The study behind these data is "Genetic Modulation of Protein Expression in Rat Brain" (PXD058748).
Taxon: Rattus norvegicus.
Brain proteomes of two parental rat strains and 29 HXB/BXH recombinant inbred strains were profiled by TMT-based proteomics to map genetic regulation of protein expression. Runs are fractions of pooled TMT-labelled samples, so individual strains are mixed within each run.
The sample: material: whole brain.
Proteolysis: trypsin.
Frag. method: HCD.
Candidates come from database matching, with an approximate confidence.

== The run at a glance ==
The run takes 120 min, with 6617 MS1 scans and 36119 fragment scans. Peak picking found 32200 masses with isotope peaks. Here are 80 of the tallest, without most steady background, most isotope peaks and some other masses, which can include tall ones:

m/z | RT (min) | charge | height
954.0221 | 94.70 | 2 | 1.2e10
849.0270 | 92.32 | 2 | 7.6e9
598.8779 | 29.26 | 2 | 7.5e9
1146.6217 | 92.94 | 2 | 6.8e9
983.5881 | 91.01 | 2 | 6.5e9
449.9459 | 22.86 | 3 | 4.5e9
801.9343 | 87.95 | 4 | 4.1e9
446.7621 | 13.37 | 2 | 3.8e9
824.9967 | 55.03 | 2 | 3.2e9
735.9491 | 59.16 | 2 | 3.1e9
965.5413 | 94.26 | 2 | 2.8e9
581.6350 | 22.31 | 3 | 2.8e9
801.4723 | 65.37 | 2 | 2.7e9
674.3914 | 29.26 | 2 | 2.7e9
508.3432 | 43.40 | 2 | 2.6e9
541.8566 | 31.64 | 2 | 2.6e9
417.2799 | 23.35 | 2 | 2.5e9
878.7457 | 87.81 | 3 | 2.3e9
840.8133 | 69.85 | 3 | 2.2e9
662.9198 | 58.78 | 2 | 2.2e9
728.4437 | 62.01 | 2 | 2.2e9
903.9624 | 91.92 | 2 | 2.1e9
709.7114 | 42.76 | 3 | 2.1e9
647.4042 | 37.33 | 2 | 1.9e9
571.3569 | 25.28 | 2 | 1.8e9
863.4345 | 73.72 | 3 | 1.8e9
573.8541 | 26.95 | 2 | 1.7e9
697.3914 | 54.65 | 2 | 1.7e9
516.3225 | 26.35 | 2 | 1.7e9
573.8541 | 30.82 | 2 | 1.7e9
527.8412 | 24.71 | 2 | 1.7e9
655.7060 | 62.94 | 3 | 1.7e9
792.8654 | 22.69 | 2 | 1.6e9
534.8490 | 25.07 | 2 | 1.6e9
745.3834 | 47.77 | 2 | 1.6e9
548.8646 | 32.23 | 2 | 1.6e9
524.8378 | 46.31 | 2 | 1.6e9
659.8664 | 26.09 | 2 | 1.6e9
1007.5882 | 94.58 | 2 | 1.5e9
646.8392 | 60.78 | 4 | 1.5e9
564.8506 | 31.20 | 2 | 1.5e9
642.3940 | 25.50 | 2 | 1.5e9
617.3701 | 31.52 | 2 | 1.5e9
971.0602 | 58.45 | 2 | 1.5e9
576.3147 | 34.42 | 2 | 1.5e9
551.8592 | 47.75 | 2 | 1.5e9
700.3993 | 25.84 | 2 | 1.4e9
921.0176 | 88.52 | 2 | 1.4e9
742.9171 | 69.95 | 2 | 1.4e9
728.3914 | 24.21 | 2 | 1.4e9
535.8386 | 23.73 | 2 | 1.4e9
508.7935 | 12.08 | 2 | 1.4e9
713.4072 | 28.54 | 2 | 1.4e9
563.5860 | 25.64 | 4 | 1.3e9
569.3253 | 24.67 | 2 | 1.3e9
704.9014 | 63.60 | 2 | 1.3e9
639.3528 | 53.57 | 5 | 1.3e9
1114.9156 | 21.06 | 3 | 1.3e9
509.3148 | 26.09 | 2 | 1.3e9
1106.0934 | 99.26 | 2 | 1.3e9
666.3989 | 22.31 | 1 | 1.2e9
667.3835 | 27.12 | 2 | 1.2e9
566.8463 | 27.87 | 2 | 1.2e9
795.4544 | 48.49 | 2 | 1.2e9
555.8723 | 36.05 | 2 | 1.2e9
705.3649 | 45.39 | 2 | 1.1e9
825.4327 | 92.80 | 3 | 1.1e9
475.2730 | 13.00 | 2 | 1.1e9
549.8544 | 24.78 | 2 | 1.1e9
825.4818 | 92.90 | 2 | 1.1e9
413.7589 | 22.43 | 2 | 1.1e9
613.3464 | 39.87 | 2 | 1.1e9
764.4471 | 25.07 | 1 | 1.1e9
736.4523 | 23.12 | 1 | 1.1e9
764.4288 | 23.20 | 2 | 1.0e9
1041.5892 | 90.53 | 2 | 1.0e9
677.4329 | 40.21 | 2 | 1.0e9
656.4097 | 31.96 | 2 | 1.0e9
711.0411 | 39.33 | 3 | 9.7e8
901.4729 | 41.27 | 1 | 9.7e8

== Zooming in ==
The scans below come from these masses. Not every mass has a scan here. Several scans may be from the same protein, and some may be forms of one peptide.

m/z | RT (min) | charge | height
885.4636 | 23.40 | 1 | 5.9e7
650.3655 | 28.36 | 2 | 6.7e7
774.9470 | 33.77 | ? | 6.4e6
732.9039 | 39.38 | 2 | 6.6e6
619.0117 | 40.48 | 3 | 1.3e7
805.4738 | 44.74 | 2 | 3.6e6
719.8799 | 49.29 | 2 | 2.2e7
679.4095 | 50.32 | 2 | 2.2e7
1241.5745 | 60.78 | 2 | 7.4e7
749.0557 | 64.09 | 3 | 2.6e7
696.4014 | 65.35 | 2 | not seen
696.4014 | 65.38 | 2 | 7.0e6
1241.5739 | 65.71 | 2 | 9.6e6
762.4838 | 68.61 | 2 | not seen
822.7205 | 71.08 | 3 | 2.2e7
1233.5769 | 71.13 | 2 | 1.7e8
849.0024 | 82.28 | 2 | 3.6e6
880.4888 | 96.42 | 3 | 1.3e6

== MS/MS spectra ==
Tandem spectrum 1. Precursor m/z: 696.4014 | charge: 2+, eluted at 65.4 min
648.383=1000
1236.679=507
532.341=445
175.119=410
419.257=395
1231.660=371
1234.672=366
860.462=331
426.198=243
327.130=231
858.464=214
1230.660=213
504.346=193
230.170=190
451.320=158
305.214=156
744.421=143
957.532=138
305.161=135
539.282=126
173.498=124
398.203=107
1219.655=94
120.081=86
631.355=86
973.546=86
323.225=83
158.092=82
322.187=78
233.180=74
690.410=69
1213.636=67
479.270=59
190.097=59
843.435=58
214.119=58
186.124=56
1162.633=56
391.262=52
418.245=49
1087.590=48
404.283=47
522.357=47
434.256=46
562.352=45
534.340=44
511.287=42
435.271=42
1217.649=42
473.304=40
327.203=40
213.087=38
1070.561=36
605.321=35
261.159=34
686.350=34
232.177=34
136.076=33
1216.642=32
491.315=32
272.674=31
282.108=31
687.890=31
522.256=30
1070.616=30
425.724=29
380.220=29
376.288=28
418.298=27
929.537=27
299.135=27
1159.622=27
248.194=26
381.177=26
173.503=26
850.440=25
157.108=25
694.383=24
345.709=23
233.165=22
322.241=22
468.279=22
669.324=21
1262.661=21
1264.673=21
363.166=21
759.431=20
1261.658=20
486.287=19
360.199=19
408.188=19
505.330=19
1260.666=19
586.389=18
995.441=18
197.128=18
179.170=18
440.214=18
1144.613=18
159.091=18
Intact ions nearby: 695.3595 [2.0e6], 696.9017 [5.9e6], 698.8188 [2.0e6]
What each peak is: 175.119 is y1, 322.187 is y2, 435.271 is y3, 534.340 is y4, 648.383 is y5, 860.462 is y7, 973.546 is y8, 419.257 is b1, 532.341 is b2, 744.421 is b4, 858.464 is b5, 957.532 is b6, 1070.616 is b7, 157.108 is y1-H2O, 158.092 is y1-NH3, 305.161 is y2-NH3, 418.245 is y3-NH3, 631.355 is y5-NH3, 843.435 is y7-NH3, 391.262 is a1, 504.346 is a2, 929.537 is a6, 687.890 is precursor-NH3 2+, 186.124 is int NV-CO, 213.087 is int PD, 214.119 is int NV, 233.165 is int IF-CO, 261.159 is int IF, 327.130 is int PDN, 327.203 is int NVI, 426.198 is int PDNV, 440.214 is int IPDN, 539.282 is int PDNVI, 686.350 is int PDNVIF, 120.081 is F immonium, 305.214 is cleaved tag
Suggested sequence: (+304.21)-NIPDNVIFR 99%
Protein: Cadherin 7 (Cdh7, G3V9J2)

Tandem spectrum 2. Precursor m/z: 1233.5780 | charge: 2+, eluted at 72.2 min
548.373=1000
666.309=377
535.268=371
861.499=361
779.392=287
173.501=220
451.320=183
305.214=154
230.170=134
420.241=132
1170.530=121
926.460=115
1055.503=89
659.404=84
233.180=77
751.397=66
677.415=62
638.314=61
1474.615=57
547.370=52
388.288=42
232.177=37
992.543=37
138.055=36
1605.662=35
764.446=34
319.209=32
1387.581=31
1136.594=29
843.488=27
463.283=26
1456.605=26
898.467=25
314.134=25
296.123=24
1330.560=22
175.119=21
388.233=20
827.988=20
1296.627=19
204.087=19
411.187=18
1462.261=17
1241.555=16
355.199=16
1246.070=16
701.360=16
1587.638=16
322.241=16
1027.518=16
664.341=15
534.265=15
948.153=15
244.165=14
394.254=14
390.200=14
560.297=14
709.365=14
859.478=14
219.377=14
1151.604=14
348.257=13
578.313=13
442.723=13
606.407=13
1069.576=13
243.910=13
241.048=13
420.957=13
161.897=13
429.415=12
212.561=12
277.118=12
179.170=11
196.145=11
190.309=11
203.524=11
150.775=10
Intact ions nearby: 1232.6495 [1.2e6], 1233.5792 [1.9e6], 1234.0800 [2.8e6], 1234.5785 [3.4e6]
What each peak is: 451.320 is y1, 548.373 is y2, 677.415 is y3, 764.446 is y4, 861.499 is y5, 992.543 is y6, 1136.594 is y8, 1296.627 is y9, 420.241 is b1, 535.268 is b2, 666.309 is b3, 779.392 is b4, 926.460 is b5, 1055.503 is b6, 1170.530 is b7, 1330.560 is b8, 1387.581 is b9, 1474.615 is b10, 1605.662 is b11, 659.404 is y3-H2O, 843.488 is y5-H2O, 1456.605 is b10-H2O, 1587.638 is b11-H2O, 638.314 is a3, 751.397 is a4, 898.467 is a5, 277.118 is int FE, 296.123 is int PSE-H2O, 314.134 is int PSE, 390.200 is int IFE, 411.187 is int PSEP, 305.214 is cleaved tag
Suggested sequence: (+304.21)-DDMIFEDC(+57.02)GSMPSEPK(+304.21) 99%
Protein: Sodium/potassium-transporting ATPase subunit beta-1 (Atp1b1, P07340)

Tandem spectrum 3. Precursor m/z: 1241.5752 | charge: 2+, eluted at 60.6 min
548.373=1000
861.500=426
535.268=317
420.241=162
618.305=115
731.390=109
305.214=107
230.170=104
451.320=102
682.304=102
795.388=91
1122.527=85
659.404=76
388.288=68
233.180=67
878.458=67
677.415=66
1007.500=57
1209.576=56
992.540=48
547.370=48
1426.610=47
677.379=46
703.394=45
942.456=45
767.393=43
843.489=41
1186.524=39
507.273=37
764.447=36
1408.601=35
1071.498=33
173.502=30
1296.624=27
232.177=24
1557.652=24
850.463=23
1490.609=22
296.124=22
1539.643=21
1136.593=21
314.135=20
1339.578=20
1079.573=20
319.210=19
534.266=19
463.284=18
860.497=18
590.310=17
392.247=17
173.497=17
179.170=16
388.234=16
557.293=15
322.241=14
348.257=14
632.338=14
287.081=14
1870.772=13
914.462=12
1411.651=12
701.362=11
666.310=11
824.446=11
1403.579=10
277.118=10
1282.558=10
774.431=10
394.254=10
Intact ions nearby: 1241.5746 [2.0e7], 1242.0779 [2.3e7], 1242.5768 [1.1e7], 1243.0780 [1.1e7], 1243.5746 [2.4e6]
Against scan 2, the neutral mass is about 15.99 Da heavier. Recurring here: that scan's y1, y2, y3, y4, y5, y6, y8 and y9. Shifted by that mass: scan 2's b3 to 682.304, b4 to 795.388, b5 to 942.456, b6 to 1071.498, b7 to 1186.524.
What each peak is: 451.320 is y1, 548.373 is y2, 677.415 is y3, 764.447 is y4, 861.500 is y5, 992.540 is y6, 1079.573 is y7, 1136.593 is y8, 1296.624 is y9, 1411.651 is y10, 420.241 is b1, 535.268 is b2, 682.304 is b3, 795.388 is b4, 942.456 is b5, 1071.498 is b6, 1186.524 is b7, 1403.579 is b9, 1490.609 is b10, 659.404 is y3-H2O, 843.489 is y5-H2O, 618.305 is b3-CH4SO, 731.390 is b4-CH4SO, 878.458 is b5-CH4SO, 1007.500 is b6-CH4SO, 1122.527 is b7-CH4SO, 1282.558 is b8-CH4SO, 1339.578 is b9-CH4SO, 1426.610 is b10-CH4SO, 1557.652 is b11-CH4SO, 1870.772 is b14-CH4SO, 392.247 is a1, 507.273 is a2, 767.393 is a4, 914.462 is a5, 1209.576 is precursor-CH4SO 2+, 277.118 is int FE, 296.124 is int PSE-H2O, 314.135 is int PSE, 305.214 is cleaved tag
Suggested sequence: (+304.21)-DDM(+15.99)IFEDC(+57.02)GSMPSEPK(+304.21) 99%
Protein: Sodium/potassium-transporting ATPase subunit beta-1 (Atp1b1, P07340)

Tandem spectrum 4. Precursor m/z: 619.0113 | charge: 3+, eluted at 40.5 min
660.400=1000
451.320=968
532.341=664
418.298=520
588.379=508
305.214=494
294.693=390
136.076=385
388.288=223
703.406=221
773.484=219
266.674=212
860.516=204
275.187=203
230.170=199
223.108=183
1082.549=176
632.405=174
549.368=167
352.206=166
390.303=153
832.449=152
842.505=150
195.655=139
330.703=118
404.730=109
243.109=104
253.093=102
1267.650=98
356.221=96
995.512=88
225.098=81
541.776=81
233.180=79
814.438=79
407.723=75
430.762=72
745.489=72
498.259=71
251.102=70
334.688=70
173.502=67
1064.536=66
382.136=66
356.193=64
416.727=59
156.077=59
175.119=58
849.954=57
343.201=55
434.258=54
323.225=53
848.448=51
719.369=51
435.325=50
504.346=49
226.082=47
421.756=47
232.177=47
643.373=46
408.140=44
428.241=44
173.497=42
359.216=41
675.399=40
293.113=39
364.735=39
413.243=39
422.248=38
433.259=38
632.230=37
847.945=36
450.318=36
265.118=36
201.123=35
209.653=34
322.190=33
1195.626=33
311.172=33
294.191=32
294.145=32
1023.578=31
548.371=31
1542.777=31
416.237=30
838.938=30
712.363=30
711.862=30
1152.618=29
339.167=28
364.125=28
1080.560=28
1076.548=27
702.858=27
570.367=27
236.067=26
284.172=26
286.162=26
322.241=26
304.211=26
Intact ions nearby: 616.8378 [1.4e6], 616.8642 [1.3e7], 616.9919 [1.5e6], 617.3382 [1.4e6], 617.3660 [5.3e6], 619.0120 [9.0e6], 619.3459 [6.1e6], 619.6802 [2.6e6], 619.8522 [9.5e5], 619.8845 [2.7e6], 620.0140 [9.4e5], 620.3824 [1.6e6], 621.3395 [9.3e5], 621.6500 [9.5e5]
What each peak is: 451.320 is y1, 588.379 is y2, 294.693 is y2 2+, 703.406 is y3, 352.206 is y3 2+, 832.449 is y4, 416.727 is y4 2+, 995.512 is y5, 498.259 is y5 2+, 1082.549 is y6, 541.776 is y6 2+, 1195.626 is y7, 719.369 is y9 2+, 418.298 is b1, 532.341 is b2, 660.400 is b3, 773.484 is b4, 860.516 is b5, 1023.578 is b6, 1152.618 is b7, 1267.650 is b8, 702.858 is b9 2+, 570.367 is y2-H2O, 343.201 is y3-H2O 2+, 814.438 is y4-H2O, 407.723 is y4-H2O 2+, 1064.536 is y6-H2O, 643.373 is b3-NH3, 842.505 is b5-H2O, 390.303 is a1, 504.346 is a2, 632.405 is a3, 745.489 is a4, 201.123 is int IS, 223.108 is int SY-CO, 225.098 is int DH-CO, 243.109 is int NQ, 251.102 is int SY, 253.093 is int DH, 265.118 is int YE-CO, 293.113 is int YE, 356.193 is int NQI, 364.125 is int EDH-H2O, 382.136 is int EDH, 408.140 is int YED, 136.076 is Y immonium, 305.214 is cleaved tag
Suggested sequence: (+304.21)-LNQISYEDHK(+304.21) 99%
Protein: Complement C2 (Q7TP05)

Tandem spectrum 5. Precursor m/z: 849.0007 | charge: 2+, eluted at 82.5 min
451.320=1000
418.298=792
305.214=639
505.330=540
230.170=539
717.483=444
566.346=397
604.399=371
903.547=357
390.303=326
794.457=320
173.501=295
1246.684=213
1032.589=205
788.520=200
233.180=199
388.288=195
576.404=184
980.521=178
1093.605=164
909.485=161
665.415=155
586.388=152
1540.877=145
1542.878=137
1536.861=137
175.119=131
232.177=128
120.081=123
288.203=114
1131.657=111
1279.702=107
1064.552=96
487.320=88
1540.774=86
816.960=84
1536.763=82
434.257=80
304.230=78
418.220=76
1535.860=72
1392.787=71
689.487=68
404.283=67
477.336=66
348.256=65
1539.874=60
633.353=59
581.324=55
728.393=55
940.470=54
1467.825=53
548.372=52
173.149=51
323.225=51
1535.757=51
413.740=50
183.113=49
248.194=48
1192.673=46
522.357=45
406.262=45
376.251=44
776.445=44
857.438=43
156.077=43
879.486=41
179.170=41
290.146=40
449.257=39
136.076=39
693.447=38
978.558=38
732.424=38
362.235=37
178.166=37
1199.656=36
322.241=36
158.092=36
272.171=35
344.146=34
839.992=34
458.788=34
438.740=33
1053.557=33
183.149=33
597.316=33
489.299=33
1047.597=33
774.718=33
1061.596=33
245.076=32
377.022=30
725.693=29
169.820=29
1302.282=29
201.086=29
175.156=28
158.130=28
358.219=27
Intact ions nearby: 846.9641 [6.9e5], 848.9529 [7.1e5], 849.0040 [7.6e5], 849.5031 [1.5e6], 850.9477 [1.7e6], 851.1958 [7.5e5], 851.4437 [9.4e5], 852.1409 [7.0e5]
What each peak is: 451.320 is y1, 566.346 is y2, 665.415 is y3, 794.457 is y4, 909.485 is y5, 980.521 is y6, 1093.605 is y7, 1192.673 is y8, 1279.702 is y9, 418.298 is b1, 505.330 is b2, 604.399 is b3, 717.483 is b4, 788.520 is b5, 903.547 is b6, 1032.589 is b7, 1131.657 is b8, 1246.684 is b9, 776.445 is y4-H2O, 487.320 is b2-H2O, 586.388 is b3-H2O, 390.303 is a1, 477.336 is a2, 576.404 is a3, 689.487 is a4, 839.992 is precursor-H2O 2+, 245.076 is int DE, 344.146 is int DEV, 305.214 is cleaved tag
Suggested sequence: (+304.21)-LSVLADEVDK(+304.21) 99%
Protein: Myotubularin related protein 10 (Mtmr10, G3V810)

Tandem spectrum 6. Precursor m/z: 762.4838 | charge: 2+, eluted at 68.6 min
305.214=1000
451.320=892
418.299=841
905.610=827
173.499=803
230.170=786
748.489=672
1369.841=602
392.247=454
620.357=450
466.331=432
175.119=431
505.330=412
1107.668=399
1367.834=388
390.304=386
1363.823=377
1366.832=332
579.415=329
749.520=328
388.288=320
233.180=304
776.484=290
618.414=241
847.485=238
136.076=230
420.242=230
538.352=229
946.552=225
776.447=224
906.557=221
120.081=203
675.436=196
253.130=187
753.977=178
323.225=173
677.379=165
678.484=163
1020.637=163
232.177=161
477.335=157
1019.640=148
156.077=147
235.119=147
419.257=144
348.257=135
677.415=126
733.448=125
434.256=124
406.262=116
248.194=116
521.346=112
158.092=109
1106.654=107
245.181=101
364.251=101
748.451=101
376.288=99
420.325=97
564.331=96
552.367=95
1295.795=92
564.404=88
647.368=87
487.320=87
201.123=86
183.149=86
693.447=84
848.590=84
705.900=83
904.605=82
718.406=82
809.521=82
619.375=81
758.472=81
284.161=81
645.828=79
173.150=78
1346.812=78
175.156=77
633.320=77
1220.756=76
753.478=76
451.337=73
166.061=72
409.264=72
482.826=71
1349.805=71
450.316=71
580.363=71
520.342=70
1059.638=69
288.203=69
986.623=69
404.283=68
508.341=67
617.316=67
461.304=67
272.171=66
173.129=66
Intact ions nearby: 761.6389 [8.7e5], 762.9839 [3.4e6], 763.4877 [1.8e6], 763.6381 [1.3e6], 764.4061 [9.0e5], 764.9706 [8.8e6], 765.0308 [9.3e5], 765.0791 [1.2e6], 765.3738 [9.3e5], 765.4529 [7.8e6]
What each peak is: 451.320 is y1, 538.352 is y2, 748.489 is y4, 906.557 is y6, 1019.640 is y7, 392.247 is b1, 505.330 is b2, 618.414 is b3, 675.436 is b4, 776.484 is b5, 986.623 is b7, 520.342 is y2-H2O, 487.320 is b2-H2O, 758.472 is b5-H2O, 364.251 is a1, 477.335 is a2, 753.478 is precursor-H2O 2+, 753.977 is precursor-NH3 2+, 305.214 is cleaved tag, 1020.637 is y7 isotope
Suggested sequence: (+304.21)-SILGTPLSK(+304.21) 99%
Protein: Myotubularin related protein 10 (Mtmr10, G3V810)

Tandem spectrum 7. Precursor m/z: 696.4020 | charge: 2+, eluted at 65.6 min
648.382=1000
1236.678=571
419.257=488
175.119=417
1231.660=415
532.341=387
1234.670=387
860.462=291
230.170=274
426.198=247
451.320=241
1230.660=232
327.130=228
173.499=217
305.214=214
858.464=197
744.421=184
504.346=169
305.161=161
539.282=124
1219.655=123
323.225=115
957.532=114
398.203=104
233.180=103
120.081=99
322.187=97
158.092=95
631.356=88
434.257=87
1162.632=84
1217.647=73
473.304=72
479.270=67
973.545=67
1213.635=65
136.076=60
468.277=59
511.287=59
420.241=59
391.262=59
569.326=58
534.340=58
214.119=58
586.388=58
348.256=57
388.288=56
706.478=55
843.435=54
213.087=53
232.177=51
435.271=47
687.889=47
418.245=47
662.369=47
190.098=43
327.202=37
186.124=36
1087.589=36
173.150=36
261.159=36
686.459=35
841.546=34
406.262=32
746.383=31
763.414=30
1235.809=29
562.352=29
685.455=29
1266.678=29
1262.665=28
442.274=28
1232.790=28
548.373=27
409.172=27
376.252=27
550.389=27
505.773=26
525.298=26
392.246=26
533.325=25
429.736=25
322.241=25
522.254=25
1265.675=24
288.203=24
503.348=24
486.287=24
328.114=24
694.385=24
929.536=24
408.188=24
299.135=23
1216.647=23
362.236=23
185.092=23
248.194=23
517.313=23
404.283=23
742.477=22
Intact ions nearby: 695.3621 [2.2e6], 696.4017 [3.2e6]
The same precursor as scan 1 and at about the same time. The peaks in common include scan 1's b6, y1, y2, y3, y4, y5, y7 and y8.
What each peak is: 175.119 is y1, 322.187 is y2, 435.271 is y3, 534.340 is y4, 648.382 is y5, 763.414 is y6, 860.462 is y7, 973.545 is y8, 419.257 is b1, 532.341 is b2, 744.421 is b4, 858.464 is b5, 957.532 is b6, 158.092 is y1-NH3, 305.161 is y2-NH3, 418.245 is y3-NH3, 517.313 is y4-NH3, 631.356 is y5-NH3, 746.383 is y6-NH3, 843.435 is y7-NH3, 391.262 is a1, 504.346 is a2, 929.536 is a6, 687.889 is precursor-NH3 2+, 185.092 is int PD-CO, 186.124 is int NV-CO, 213.087 is int PD, 214.119 is int NV, 261.159 is int IF, 327.130 is int PDN, 327.202 is int NVI, 426.198 is int PDNV, 539.282 is int PDNVI, 120.081 is F immonium, 305.214 is cleaved tag
Suggested sequence: (+304.21)-NIPDNVIFR 99%
Protein: Cadherin 7 (Cdh7, G3V9J2)

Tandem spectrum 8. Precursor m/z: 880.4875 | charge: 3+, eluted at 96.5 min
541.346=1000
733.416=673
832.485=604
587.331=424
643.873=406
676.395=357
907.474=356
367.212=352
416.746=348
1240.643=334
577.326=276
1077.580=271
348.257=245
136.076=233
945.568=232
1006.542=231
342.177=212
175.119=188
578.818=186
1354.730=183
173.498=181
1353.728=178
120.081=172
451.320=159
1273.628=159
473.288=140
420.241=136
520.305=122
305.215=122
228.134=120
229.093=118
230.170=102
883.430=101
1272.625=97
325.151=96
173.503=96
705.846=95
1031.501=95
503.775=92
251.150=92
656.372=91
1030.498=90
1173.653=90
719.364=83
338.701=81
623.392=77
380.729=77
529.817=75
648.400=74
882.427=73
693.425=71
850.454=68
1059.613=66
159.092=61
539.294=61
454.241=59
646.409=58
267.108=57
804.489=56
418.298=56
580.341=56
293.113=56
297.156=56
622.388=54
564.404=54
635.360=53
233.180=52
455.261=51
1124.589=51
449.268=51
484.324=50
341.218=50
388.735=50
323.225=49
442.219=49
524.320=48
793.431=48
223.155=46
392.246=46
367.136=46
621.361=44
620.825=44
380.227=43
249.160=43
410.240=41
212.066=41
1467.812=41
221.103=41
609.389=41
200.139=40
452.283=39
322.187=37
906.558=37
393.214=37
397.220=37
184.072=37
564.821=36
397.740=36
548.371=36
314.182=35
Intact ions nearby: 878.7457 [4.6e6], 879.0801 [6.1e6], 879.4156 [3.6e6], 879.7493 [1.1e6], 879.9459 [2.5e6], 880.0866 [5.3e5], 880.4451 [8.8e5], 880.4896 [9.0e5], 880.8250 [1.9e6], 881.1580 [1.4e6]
What each peak is: 175.119 is y1, 484.324 is y4, 541.346 is y5, 656.372 is y6, 793.431 is y7, 397.220 is y7 2+, 850.454 is y8, 907.474 is y9, 454.241 is y9 2+, 1006.542 is y10, 503.775 is y10 2+, 1077.580 is y11, 539.294 is y11 2+, 1240.643 is y12, 620.825 is y12 2+, 1353.728 is y13, 392.246 is b1, 449.268 is b2, 520.305 is b3, 577.326 is b4, 676.395 is b5, 733.416 is b6, 832.485 is b7, 945.568 is b8, 1059.613 is b9, 1173.653 is b10, 524.320 is y5-NH3, 648.400 is a5, 804.489 is a7, 200.139 is int LN-CO, 228.134 is int LN, 229.093 is int NN, 341.218 is int NLL, 342.177 is int LNN, 367.136 is int GGHD, 455.261 is int LNNL, 136.076 is Y immonium, 305.215 is cleaved tag, 1354.730 is y13 isotope
Suggested sequence: (+304.21)-SGAGVGVLNNLLYAVGGHDGPLVR 99%
Protein: Kelch-like protein 2 (Klhl2, F1LZF0)

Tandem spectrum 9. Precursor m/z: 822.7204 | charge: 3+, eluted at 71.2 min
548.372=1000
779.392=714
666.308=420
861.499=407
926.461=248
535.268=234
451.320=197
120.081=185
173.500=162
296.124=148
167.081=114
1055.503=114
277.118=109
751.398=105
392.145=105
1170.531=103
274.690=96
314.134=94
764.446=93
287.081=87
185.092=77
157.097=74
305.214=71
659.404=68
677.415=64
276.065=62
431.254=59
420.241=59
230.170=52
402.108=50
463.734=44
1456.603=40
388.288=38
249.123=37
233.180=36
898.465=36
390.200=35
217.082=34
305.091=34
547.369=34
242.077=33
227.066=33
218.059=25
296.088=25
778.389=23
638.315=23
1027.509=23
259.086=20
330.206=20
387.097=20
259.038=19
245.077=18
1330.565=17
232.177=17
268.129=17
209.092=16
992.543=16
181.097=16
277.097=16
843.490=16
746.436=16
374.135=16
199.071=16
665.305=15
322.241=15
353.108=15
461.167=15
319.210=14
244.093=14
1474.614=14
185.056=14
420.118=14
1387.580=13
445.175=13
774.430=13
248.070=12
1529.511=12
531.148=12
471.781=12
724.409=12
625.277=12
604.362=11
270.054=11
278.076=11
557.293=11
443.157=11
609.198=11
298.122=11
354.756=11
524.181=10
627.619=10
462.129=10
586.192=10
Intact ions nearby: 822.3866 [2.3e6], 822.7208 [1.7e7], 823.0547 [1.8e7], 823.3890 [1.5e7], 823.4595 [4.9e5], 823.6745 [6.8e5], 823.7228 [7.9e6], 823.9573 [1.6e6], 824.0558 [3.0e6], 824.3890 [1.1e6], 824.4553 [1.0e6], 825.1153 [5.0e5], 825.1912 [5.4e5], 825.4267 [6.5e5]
The same neutral mass as scan 2, at another charge. The peaks in common include that scan's b9, b10, y1, y2, y3, y4, y5 and y6.
What each peak is: 451.320 is y1, 548.372 is y2, 274.690 is y2 2+, 677.415 is y3, 764.446 is y4, 861.499 is y5, 431.254 is y5 2+, 992.543 is y6, 420.241 is b1, 535.268 is b2, 666.308 is b3, 779.392 is b4, 926.461 is b5, 1055.503 is b6, 1170.531 is b7, 1330.565 is b8, 1387.580 is b9, 1474.614 is b10, 659.404 is y3-H2O, 330.206 is y3-H2O 2+, 746.436 is y4-H2O, 843.490 is y5-H2O, 1456.603 is b10-H2O, 638.315 is a3, 751.398 is a4, 898.465 is a5, 1027.509 is a6, 157.097 is int PS-CO, 167.081 is int PS-H2O, 185.092 is int PS, 199.071 is int SE-H2O, 217.082 is int SE, 218.059 is int C(+57.02)G, 227.066 is int ED-H2O, 245.077 is int ED, 248.070 is int DC(+57.02)-CO, 249.123 is int FE-CO, 276.065 is int DC(+57.02), 277.118 is int FE, 287.081 is int C(+57.02)GS-H2O, 296.124 is int PSE-H2O, 305.091 is int C(+57.02)GS, 314.134 is int PSE, 374.135 is int FED-H2O, 390.200 is int IFE, 392.145 is int FED, 420.118 is int DC(+57.02)GS, 445.175 is int MPSE, 462.129 is int EDC(+57.02)G, 120.081 is F immonium, 305.214 is cleaved tag
Suggested sequence: (+304.21)-DDMIFEDC(+57.02)GSMPSEPK(+304.21) 99%
Protein: Sodium/potassium-transporting ATPase subunit beta-1 (Atp1b1, P07340)

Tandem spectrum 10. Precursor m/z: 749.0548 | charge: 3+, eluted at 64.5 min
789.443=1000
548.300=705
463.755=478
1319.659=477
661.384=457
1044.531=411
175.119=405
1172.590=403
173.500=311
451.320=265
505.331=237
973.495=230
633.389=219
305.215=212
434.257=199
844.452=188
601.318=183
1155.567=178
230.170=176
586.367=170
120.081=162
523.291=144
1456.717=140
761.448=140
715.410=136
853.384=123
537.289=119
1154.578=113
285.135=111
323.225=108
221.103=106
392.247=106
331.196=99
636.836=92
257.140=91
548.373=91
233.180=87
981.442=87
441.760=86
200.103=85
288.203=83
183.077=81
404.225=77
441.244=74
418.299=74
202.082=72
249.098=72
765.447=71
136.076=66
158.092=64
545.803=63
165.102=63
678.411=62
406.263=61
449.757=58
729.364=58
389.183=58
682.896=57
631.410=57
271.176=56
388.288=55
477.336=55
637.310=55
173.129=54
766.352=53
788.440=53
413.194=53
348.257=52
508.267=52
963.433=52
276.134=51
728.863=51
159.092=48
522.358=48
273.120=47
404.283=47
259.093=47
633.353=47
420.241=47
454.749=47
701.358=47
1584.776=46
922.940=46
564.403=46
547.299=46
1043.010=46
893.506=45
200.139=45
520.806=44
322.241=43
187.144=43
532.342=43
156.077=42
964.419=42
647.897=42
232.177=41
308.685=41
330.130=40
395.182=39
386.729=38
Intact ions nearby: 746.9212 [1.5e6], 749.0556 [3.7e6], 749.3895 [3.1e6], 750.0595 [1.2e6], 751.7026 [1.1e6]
What each peak is: 175.119 is y1, 288.203 is y2, 586.367 is y5, 715.410 is y6, 844.452 is y7, 973.495 is y8, 1044.531 is y9, 1172.590 is y10, 1319.659 is y11, 1456.717 is y12, 728.863 is y12 2+, 1584.776 is y13, 434.257 is b1, 548.300 is b2, 661.384 is b3, 789.443 is b4, 463.755 is b5 2+, 537.289 is b6 2+, 601.318 is b7 2+, 636.836 is b8 2+, 701.358 is b9 2+, 922.940 is b13 2+, 158.092 is y1-NH3, 271.176 is y2-NH3, 1154.578 is y10-H2O, 1155.567 is y10-NH3, 454.749 is b5-H2O 2+, 406.263 is a1, 633.389 is a3, 761.448 is a4, 200.103 is int QA, 257.140 is int HF-CO, 259.093 is int EE, 276.134 is int FQ, 285.135 is int HF, 330.130 is int AEE, 413.194 is int QHF, 120.081 is F immonium, 305.215 is cleaved tag, 729.364 is y12 2+ isotope
Suggested sequence: (+304.21)-ENIQHFQAEEEANLLR 99%
Protein: Serine/threonine-protein kinase TAO1 (Taok1, O88664)

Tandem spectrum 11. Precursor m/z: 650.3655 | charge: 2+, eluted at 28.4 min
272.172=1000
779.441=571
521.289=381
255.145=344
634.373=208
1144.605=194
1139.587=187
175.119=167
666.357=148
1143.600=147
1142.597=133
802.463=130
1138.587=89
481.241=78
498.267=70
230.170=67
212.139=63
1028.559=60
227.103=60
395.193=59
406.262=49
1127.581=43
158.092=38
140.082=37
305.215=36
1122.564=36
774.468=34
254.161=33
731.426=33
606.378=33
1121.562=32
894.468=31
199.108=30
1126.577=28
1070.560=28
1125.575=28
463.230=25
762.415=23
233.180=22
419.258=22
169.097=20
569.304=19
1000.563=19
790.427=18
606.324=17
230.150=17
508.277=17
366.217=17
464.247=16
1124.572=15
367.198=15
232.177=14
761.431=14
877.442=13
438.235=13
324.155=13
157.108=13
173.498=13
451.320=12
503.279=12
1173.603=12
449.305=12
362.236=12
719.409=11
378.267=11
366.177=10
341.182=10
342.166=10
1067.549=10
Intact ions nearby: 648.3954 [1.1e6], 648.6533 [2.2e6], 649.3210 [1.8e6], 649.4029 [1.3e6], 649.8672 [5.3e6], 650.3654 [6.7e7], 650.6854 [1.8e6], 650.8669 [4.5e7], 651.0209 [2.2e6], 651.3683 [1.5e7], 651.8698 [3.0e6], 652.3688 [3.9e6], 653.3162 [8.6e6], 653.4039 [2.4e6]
What each peak is: 175.119 is y1, 272.172 is y2, 498.267 is y4, 569.304 is y5, 666.357 is y6, 779.441 is y7, 894.468 is y8, 406.262 is b1, 521.289 is b2, 634.373 is b3, 731.426 is b4, 802.463 is b5, 1028.559 is b7, 157.108 is y1-H2O, 158.092 is y1-NH3, 254.161 is y2-H2O, 255.145 is y2-NH3, 481.241 is y4-NH3, 761.431 is y7-H2O, 762.415 is y7-NH3, 877.442 is y8-NH3, 503.279 is b2-H2O, 378.267 is a1, 606.378 is a3, 774.468 is a5, 1000.563 is a7, 169.097 is int PA, 199.108 is int PE-CO, 227.103 is int PE, 324.155 is int PEP, 395.193 is int PAPE, 305.215 is cleaved tag
Suggested sequence: (+304.21)-TDLPAPEPR 99%
Protein: Uncharacterized protein C6orf47 homolog (G4, Q6MG51)

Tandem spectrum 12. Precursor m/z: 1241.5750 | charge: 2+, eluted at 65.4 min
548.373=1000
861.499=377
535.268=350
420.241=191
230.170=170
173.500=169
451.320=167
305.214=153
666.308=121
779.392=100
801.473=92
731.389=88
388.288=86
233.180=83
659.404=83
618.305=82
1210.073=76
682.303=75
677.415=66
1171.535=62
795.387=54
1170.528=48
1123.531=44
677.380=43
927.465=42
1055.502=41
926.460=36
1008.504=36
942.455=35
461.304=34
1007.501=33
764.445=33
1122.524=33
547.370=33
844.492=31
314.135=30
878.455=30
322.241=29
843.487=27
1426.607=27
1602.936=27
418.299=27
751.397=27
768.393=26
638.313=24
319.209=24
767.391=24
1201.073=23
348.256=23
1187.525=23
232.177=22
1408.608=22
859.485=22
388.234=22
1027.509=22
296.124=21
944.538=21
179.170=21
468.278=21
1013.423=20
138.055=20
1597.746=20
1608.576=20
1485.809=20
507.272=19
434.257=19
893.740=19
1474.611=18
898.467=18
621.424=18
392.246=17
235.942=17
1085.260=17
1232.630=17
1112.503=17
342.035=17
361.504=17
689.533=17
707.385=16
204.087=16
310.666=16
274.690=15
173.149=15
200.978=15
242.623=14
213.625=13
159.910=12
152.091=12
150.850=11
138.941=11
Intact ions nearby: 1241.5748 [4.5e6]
Same precursor as scan 3, but 5 min later. A modification may sit on another residue here, which would move the fragments between the two sites. Shared peaks include that scan's b1, b2, y1, y2, y3, y4 and y5.
What each peak is: 451.320 is y1, 548.373 is y2, 677.415 is y3, 764.445 is y4, 861.499 is y5, 420.241 is b1, 535.268 is b2, 666.308 is b3, 779.392 is b4, 926.460 is b5, 1055.502 is b6, 1170.528 is b7, 1474.611 is b10, 659.404 is y3-H2O, 843.487 is y5-H2O, 944.538 is y6-CH4SO, 392.246 is a1, 507.272 is a2, 638.313 is a3, 751.397 is a4, 898.467 is a5, 1027.509 is a6, 296.124 is int PSE-H2O, 314.135 is int PSE, 305.214 is cleaved tag, 927.465 is b5 isotope, 1171.535 is b7 isotope
Suggested sequence: (+304.21)-DDMIFEDC(+57.02)GSM(+15.99)PSEPK(+304.21) 99%
Protein: Sodium/potassium-transporting ATPase subunit beta-1 (Atp1b1, P07340)

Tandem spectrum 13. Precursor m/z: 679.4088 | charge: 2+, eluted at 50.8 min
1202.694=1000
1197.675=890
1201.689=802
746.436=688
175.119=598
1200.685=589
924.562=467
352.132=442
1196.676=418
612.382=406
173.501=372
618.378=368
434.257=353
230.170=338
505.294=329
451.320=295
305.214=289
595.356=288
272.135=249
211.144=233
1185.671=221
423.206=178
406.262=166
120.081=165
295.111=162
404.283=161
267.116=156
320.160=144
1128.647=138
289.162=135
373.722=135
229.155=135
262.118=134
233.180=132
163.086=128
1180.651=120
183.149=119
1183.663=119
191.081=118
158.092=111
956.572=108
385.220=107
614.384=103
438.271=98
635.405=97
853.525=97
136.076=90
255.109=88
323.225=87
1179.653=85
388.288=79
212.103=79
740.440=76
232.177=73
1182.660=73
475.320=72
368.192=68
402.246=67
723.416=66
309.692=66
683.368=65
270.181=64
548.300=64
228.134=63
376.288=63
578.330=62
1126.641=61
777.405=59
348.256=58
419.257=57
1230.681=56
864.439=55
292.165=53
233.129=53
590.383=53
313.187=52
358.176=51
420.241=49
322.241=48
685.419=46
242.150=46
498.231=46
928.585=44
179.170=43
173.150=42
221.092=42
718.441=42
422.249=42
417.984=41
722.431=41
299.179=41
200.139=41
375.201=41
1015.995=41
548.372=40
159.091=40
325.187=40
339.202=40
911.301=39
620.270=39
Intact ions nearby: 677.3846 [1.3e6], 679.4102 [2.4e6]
What each peak is: 175.119 is y1, 289.162 is y2, 402.246 is y3, 612.382 is y5, 740.440 is y6, 853.525 is y7, 924.562 is y8, 434.257 is b1, 505.294 is b2, 618.378 is b3, 746.436 is b4, 956.572 is b6, 158.092 is y1-NH3, 272.135 is y2-NH3, 385.220 is y3-NH3, 595.356 is y5-NH3, 723.416 is y6-NH3, 406.262 is a1, 590.383 is a3, 718.441 is a4, 313.187 is int ALQ, 339.202 is int LQP, 438.271 is int PLIN, 305.214 is cleaved tag
Suggested sequence: (+304.21)-EALQPLINR 99%
Protein: Dedicator of cytokinesis 7 (Dock7, A0A8I6ACL2)

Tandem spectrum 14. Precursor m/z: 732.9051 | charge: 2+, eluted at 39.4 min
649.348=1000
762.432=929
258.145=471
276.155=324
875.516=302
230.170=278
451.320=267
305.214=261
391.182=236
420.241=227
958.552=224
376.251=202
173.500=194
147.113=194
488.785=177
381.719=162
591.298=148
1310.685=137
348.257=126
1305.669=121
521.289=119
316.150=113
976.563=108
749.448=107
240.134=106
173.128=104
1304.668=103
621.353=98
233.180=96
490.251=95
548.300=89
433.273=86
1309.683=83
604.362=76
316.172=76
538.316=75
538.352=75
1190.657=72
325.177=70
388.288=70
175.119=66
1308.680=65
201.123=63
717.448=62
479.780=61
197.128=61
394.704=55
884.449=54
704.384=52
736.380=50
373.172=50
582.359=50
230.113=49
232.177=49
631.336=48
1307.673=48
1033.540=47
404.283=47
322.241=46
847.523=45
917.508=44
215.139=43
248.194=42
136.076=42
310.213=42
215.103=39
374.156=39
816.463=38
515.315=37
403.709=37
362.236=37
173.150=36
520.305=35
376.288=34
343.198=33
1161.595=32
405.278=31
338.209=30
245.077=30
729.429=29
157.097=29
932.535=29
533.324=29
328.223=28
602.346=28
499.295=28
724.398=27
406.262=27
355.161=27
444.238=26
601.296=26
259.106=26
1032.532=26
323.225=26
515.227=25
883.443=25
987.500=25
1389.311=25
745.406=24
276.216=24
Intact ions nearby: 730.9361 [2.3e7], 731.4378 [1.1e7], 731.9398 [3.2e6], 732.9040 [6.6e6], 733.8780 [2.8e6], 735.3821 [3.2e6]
What each peak is: 451.320 is y1, 582.359 is y2, 729.429 is y3, 816.463 is y4, 917.508 is y5, 1032.532 is y6, 433.273 is b1, 548.300 is b2, 649.348 is b3, 736.380 is b4, 883.443 is b5, 631.336 is b3-H2O, 405.278 is a1, 520.305 is a2, 621.353 is a3, 305.214 is cleaved tag
Suggested sequence: (+304.21)-QDTSFMK(+304.21) 99%
Protein: EFR3 homolog A (Efr3a, A0ABK0LXL3)

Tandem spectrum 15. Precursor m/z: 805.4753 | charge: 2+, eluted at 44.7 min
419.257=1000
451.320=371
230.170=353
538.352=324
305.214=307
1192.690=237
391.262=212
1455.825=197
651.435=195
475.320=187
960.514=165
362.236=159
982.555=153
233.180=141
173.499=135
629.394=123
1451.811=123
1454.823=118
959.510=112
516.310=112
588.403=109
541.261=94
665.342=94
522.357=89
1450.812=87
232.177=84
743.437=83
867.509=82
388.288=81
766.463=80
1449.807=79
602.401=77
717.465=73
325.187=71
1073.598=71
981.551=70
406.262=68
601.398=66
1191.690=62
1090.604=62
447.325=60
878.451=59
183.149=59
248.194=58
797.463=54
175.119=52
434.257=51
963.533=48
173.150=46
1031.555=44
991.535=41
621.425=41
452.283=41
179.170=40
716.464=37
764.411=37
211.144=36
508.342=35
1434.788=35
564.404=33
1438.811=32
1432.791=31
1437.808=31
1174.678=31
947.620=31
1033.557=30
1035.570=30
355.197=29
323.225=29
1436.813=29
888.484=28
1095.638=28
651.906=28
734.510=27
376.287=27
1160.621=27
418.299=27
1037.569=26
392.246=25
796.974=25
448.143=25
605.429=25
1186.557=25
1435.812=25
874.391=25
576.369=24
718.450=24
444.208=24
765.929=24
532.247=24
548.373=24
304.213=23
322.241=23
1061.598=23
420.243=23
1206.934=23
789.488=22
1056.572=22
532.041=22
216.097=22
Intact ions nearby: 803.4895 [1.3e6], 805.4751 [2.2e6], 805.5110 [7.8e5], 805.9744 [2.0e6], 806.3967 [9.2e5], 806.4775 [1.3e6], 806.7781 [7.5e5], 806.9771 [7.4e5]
What each peak is: 451.320 is y1, 538.352 is y2, 651.435 is y3, 766.463 is y4, 867.509 is y5, 434.257 is y5 2+, 981.551 is y6, 1191.690 is y8, 419.257 is b1, 516.310 is b2, 629.394 is b3, 743.437 is b4, 959.510 is b6, 391.262 is a1, 601.398 is a3, 325.187 is int PIN, 444.208 is int INTD, 541.261 is int PINTD, 305.214 is cleaved tag
Suggested sequence: (+304.21)-NPINTDISK(+304.21) 99%
Protein: Aquaporin-11 (Aqp11, Q8CHM1)

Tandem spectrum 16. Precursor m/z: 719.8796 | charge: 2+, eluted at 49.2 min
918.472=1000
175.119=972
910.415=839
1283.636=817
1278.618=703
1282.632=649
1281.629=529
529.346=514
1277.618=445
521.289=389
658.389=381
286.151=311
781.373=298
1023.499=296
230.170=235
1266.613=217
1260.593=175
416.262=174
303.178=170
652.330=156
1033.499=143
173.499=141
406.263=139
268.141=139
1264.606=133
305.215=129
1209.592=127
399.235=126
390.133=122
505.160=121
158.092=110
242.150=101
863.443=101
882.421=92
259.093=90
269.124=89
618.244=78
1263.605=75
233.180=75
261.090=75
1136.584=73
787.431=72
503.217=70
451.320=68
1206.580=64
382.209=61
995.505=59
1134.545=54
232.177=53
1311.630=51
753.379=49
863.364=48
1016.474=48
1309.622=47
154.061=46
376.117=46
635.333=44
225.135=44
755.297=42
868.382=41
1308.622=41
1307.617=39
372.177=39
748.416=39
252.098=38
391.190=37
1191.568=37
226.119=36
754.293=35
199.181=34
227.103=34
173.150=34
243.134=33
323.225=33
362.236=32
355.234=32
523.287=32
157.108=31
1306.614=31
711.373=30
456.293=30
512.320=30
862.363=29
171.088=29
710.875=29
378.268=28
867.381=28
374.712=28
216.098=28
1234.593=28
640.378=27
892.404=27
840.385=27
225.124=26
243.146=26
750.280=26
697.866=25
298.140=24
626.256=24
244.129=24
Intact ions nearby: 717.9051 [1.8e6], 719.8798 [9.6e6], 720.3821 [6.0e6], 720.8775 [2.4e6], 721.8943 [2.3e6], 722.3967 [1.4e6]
What each peak is: 175.119 is y1, 303.178 is y2, 416.262 is y3, 529.346 is y4, 658.389 is y5, 787.431 is y6, 918.472 is y7, 1033.499 is y8, 406.263 is b1, 521.289 is b2, 652.330 is b3, 781.373 is b4, 910.415 is b5, 1023.499 is b6, 1136.584 is b7, 157.108 is y1-H2O, 158.092 is y1-NH3, 286.151 is y2-NH3, 399.235 is y3-NH3, 512.320 is y4-NH3, 640.378 is y5-H2O, 1016.474 is y8-NH3, 892.404 is b5-H2O, 378.268 is a1, 753.379 is a4, 882.421 is a5, 995.505 is a6, 710.875 is precursor-H2O 2+, 711.373 is precursor-NH3 2+, 225.124 is int EI-H2O, 242.150 is int IQ, 243.134 is int EI, 259.093 is int EE, 261.090 is int ME, 355.234 is int IIQ, 372.177 is int EEI, 376.117 is int DME, 390.133 is int MEE, 503.217 is int MEEI, 505.160 is int DMEE, 305.215 is cleaved tag
Suggested sequence: (+304.21)-TDMEEIIQR 99%
Protein: Polyadenylate-binding protein-interacting protein 1 (Paip1, A0A0G2JVP5)

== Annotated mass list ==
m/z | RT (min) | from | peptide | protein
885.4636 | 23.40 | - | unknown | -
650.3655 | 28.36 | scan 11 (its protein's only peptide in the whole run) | (+304.21)-TDLPAPEPR | G4 (rests on one peptide)
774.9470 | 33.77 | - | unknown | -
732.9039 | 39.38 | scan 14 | (+304.21)-QDTSFMK(+304.21) | Efr3a
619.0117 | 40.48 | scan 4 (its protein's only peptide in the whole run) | (+304.21)-LNQISYEDHK(+304.21) | Complement C2 (Q7TP05) (rests on one peptide)
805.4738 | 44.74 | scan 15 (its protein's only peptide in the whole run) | (+304.21)-NPINTDISK(+304.21) | Aqp11 (rests on one peptide)
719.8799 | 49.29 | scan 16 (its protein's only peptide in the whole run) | (+304.21)-TDMEEIIQR | Paip1 (rests on one peptide)
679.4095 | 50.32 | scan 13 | (+304.21)-EALQPLINR | Dock7
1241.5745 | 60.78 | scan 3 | (+304.21)-DDM(+15.99)IFEDC(+57.02)GSMPSEPK(+304.21) | Atp1b1
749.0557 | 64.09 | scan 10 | (+304.21)-ENIQHFQAEEEANLLR | Taok1
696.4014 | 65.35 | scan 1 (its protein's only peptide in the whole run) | (+304.21)-NIPDNVIFR | Cdh7 (rests on one peptide)
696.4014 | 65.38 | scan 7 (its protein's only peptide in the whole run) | (+304.21)-NIPDNVIFR | Cdh7 (rests on one peptide)
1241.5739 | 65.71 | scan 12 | (+304.21)-DDMIFEDC(+57.02)GSM(+15.99)PSEPK(+304.21) | Atp1b1
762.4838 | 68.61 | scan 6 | (+304.21)-SILGTPLSK(+304.21) | Mtmr10
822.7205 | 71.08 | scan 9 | (+304.21)-DDMIFEDC(+57.02)GSMPSEPK(+304.21) | Atp1b1
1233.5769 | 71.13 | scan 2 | (+304.21)-DDMIFEDC(+57.02)GSMPSEPK(+304.21) | Atp1b1
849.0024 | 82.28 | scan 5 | (+304.21)-LSVLADEVDK(+304.21) | Mtmr10
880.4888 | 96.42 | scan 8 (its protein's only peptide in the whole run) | (+304.21)-SGAGVGVLNNLLYAVGGHDGPLVR | Klhl2 (rests on one peptide)

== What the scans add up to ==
- Scans 5 and 6: 2 peptides of Myotubularin related protein 10 (Mtmr10, G3V810). These scans cover residues 684-693 and 751-759 of its 777 residues.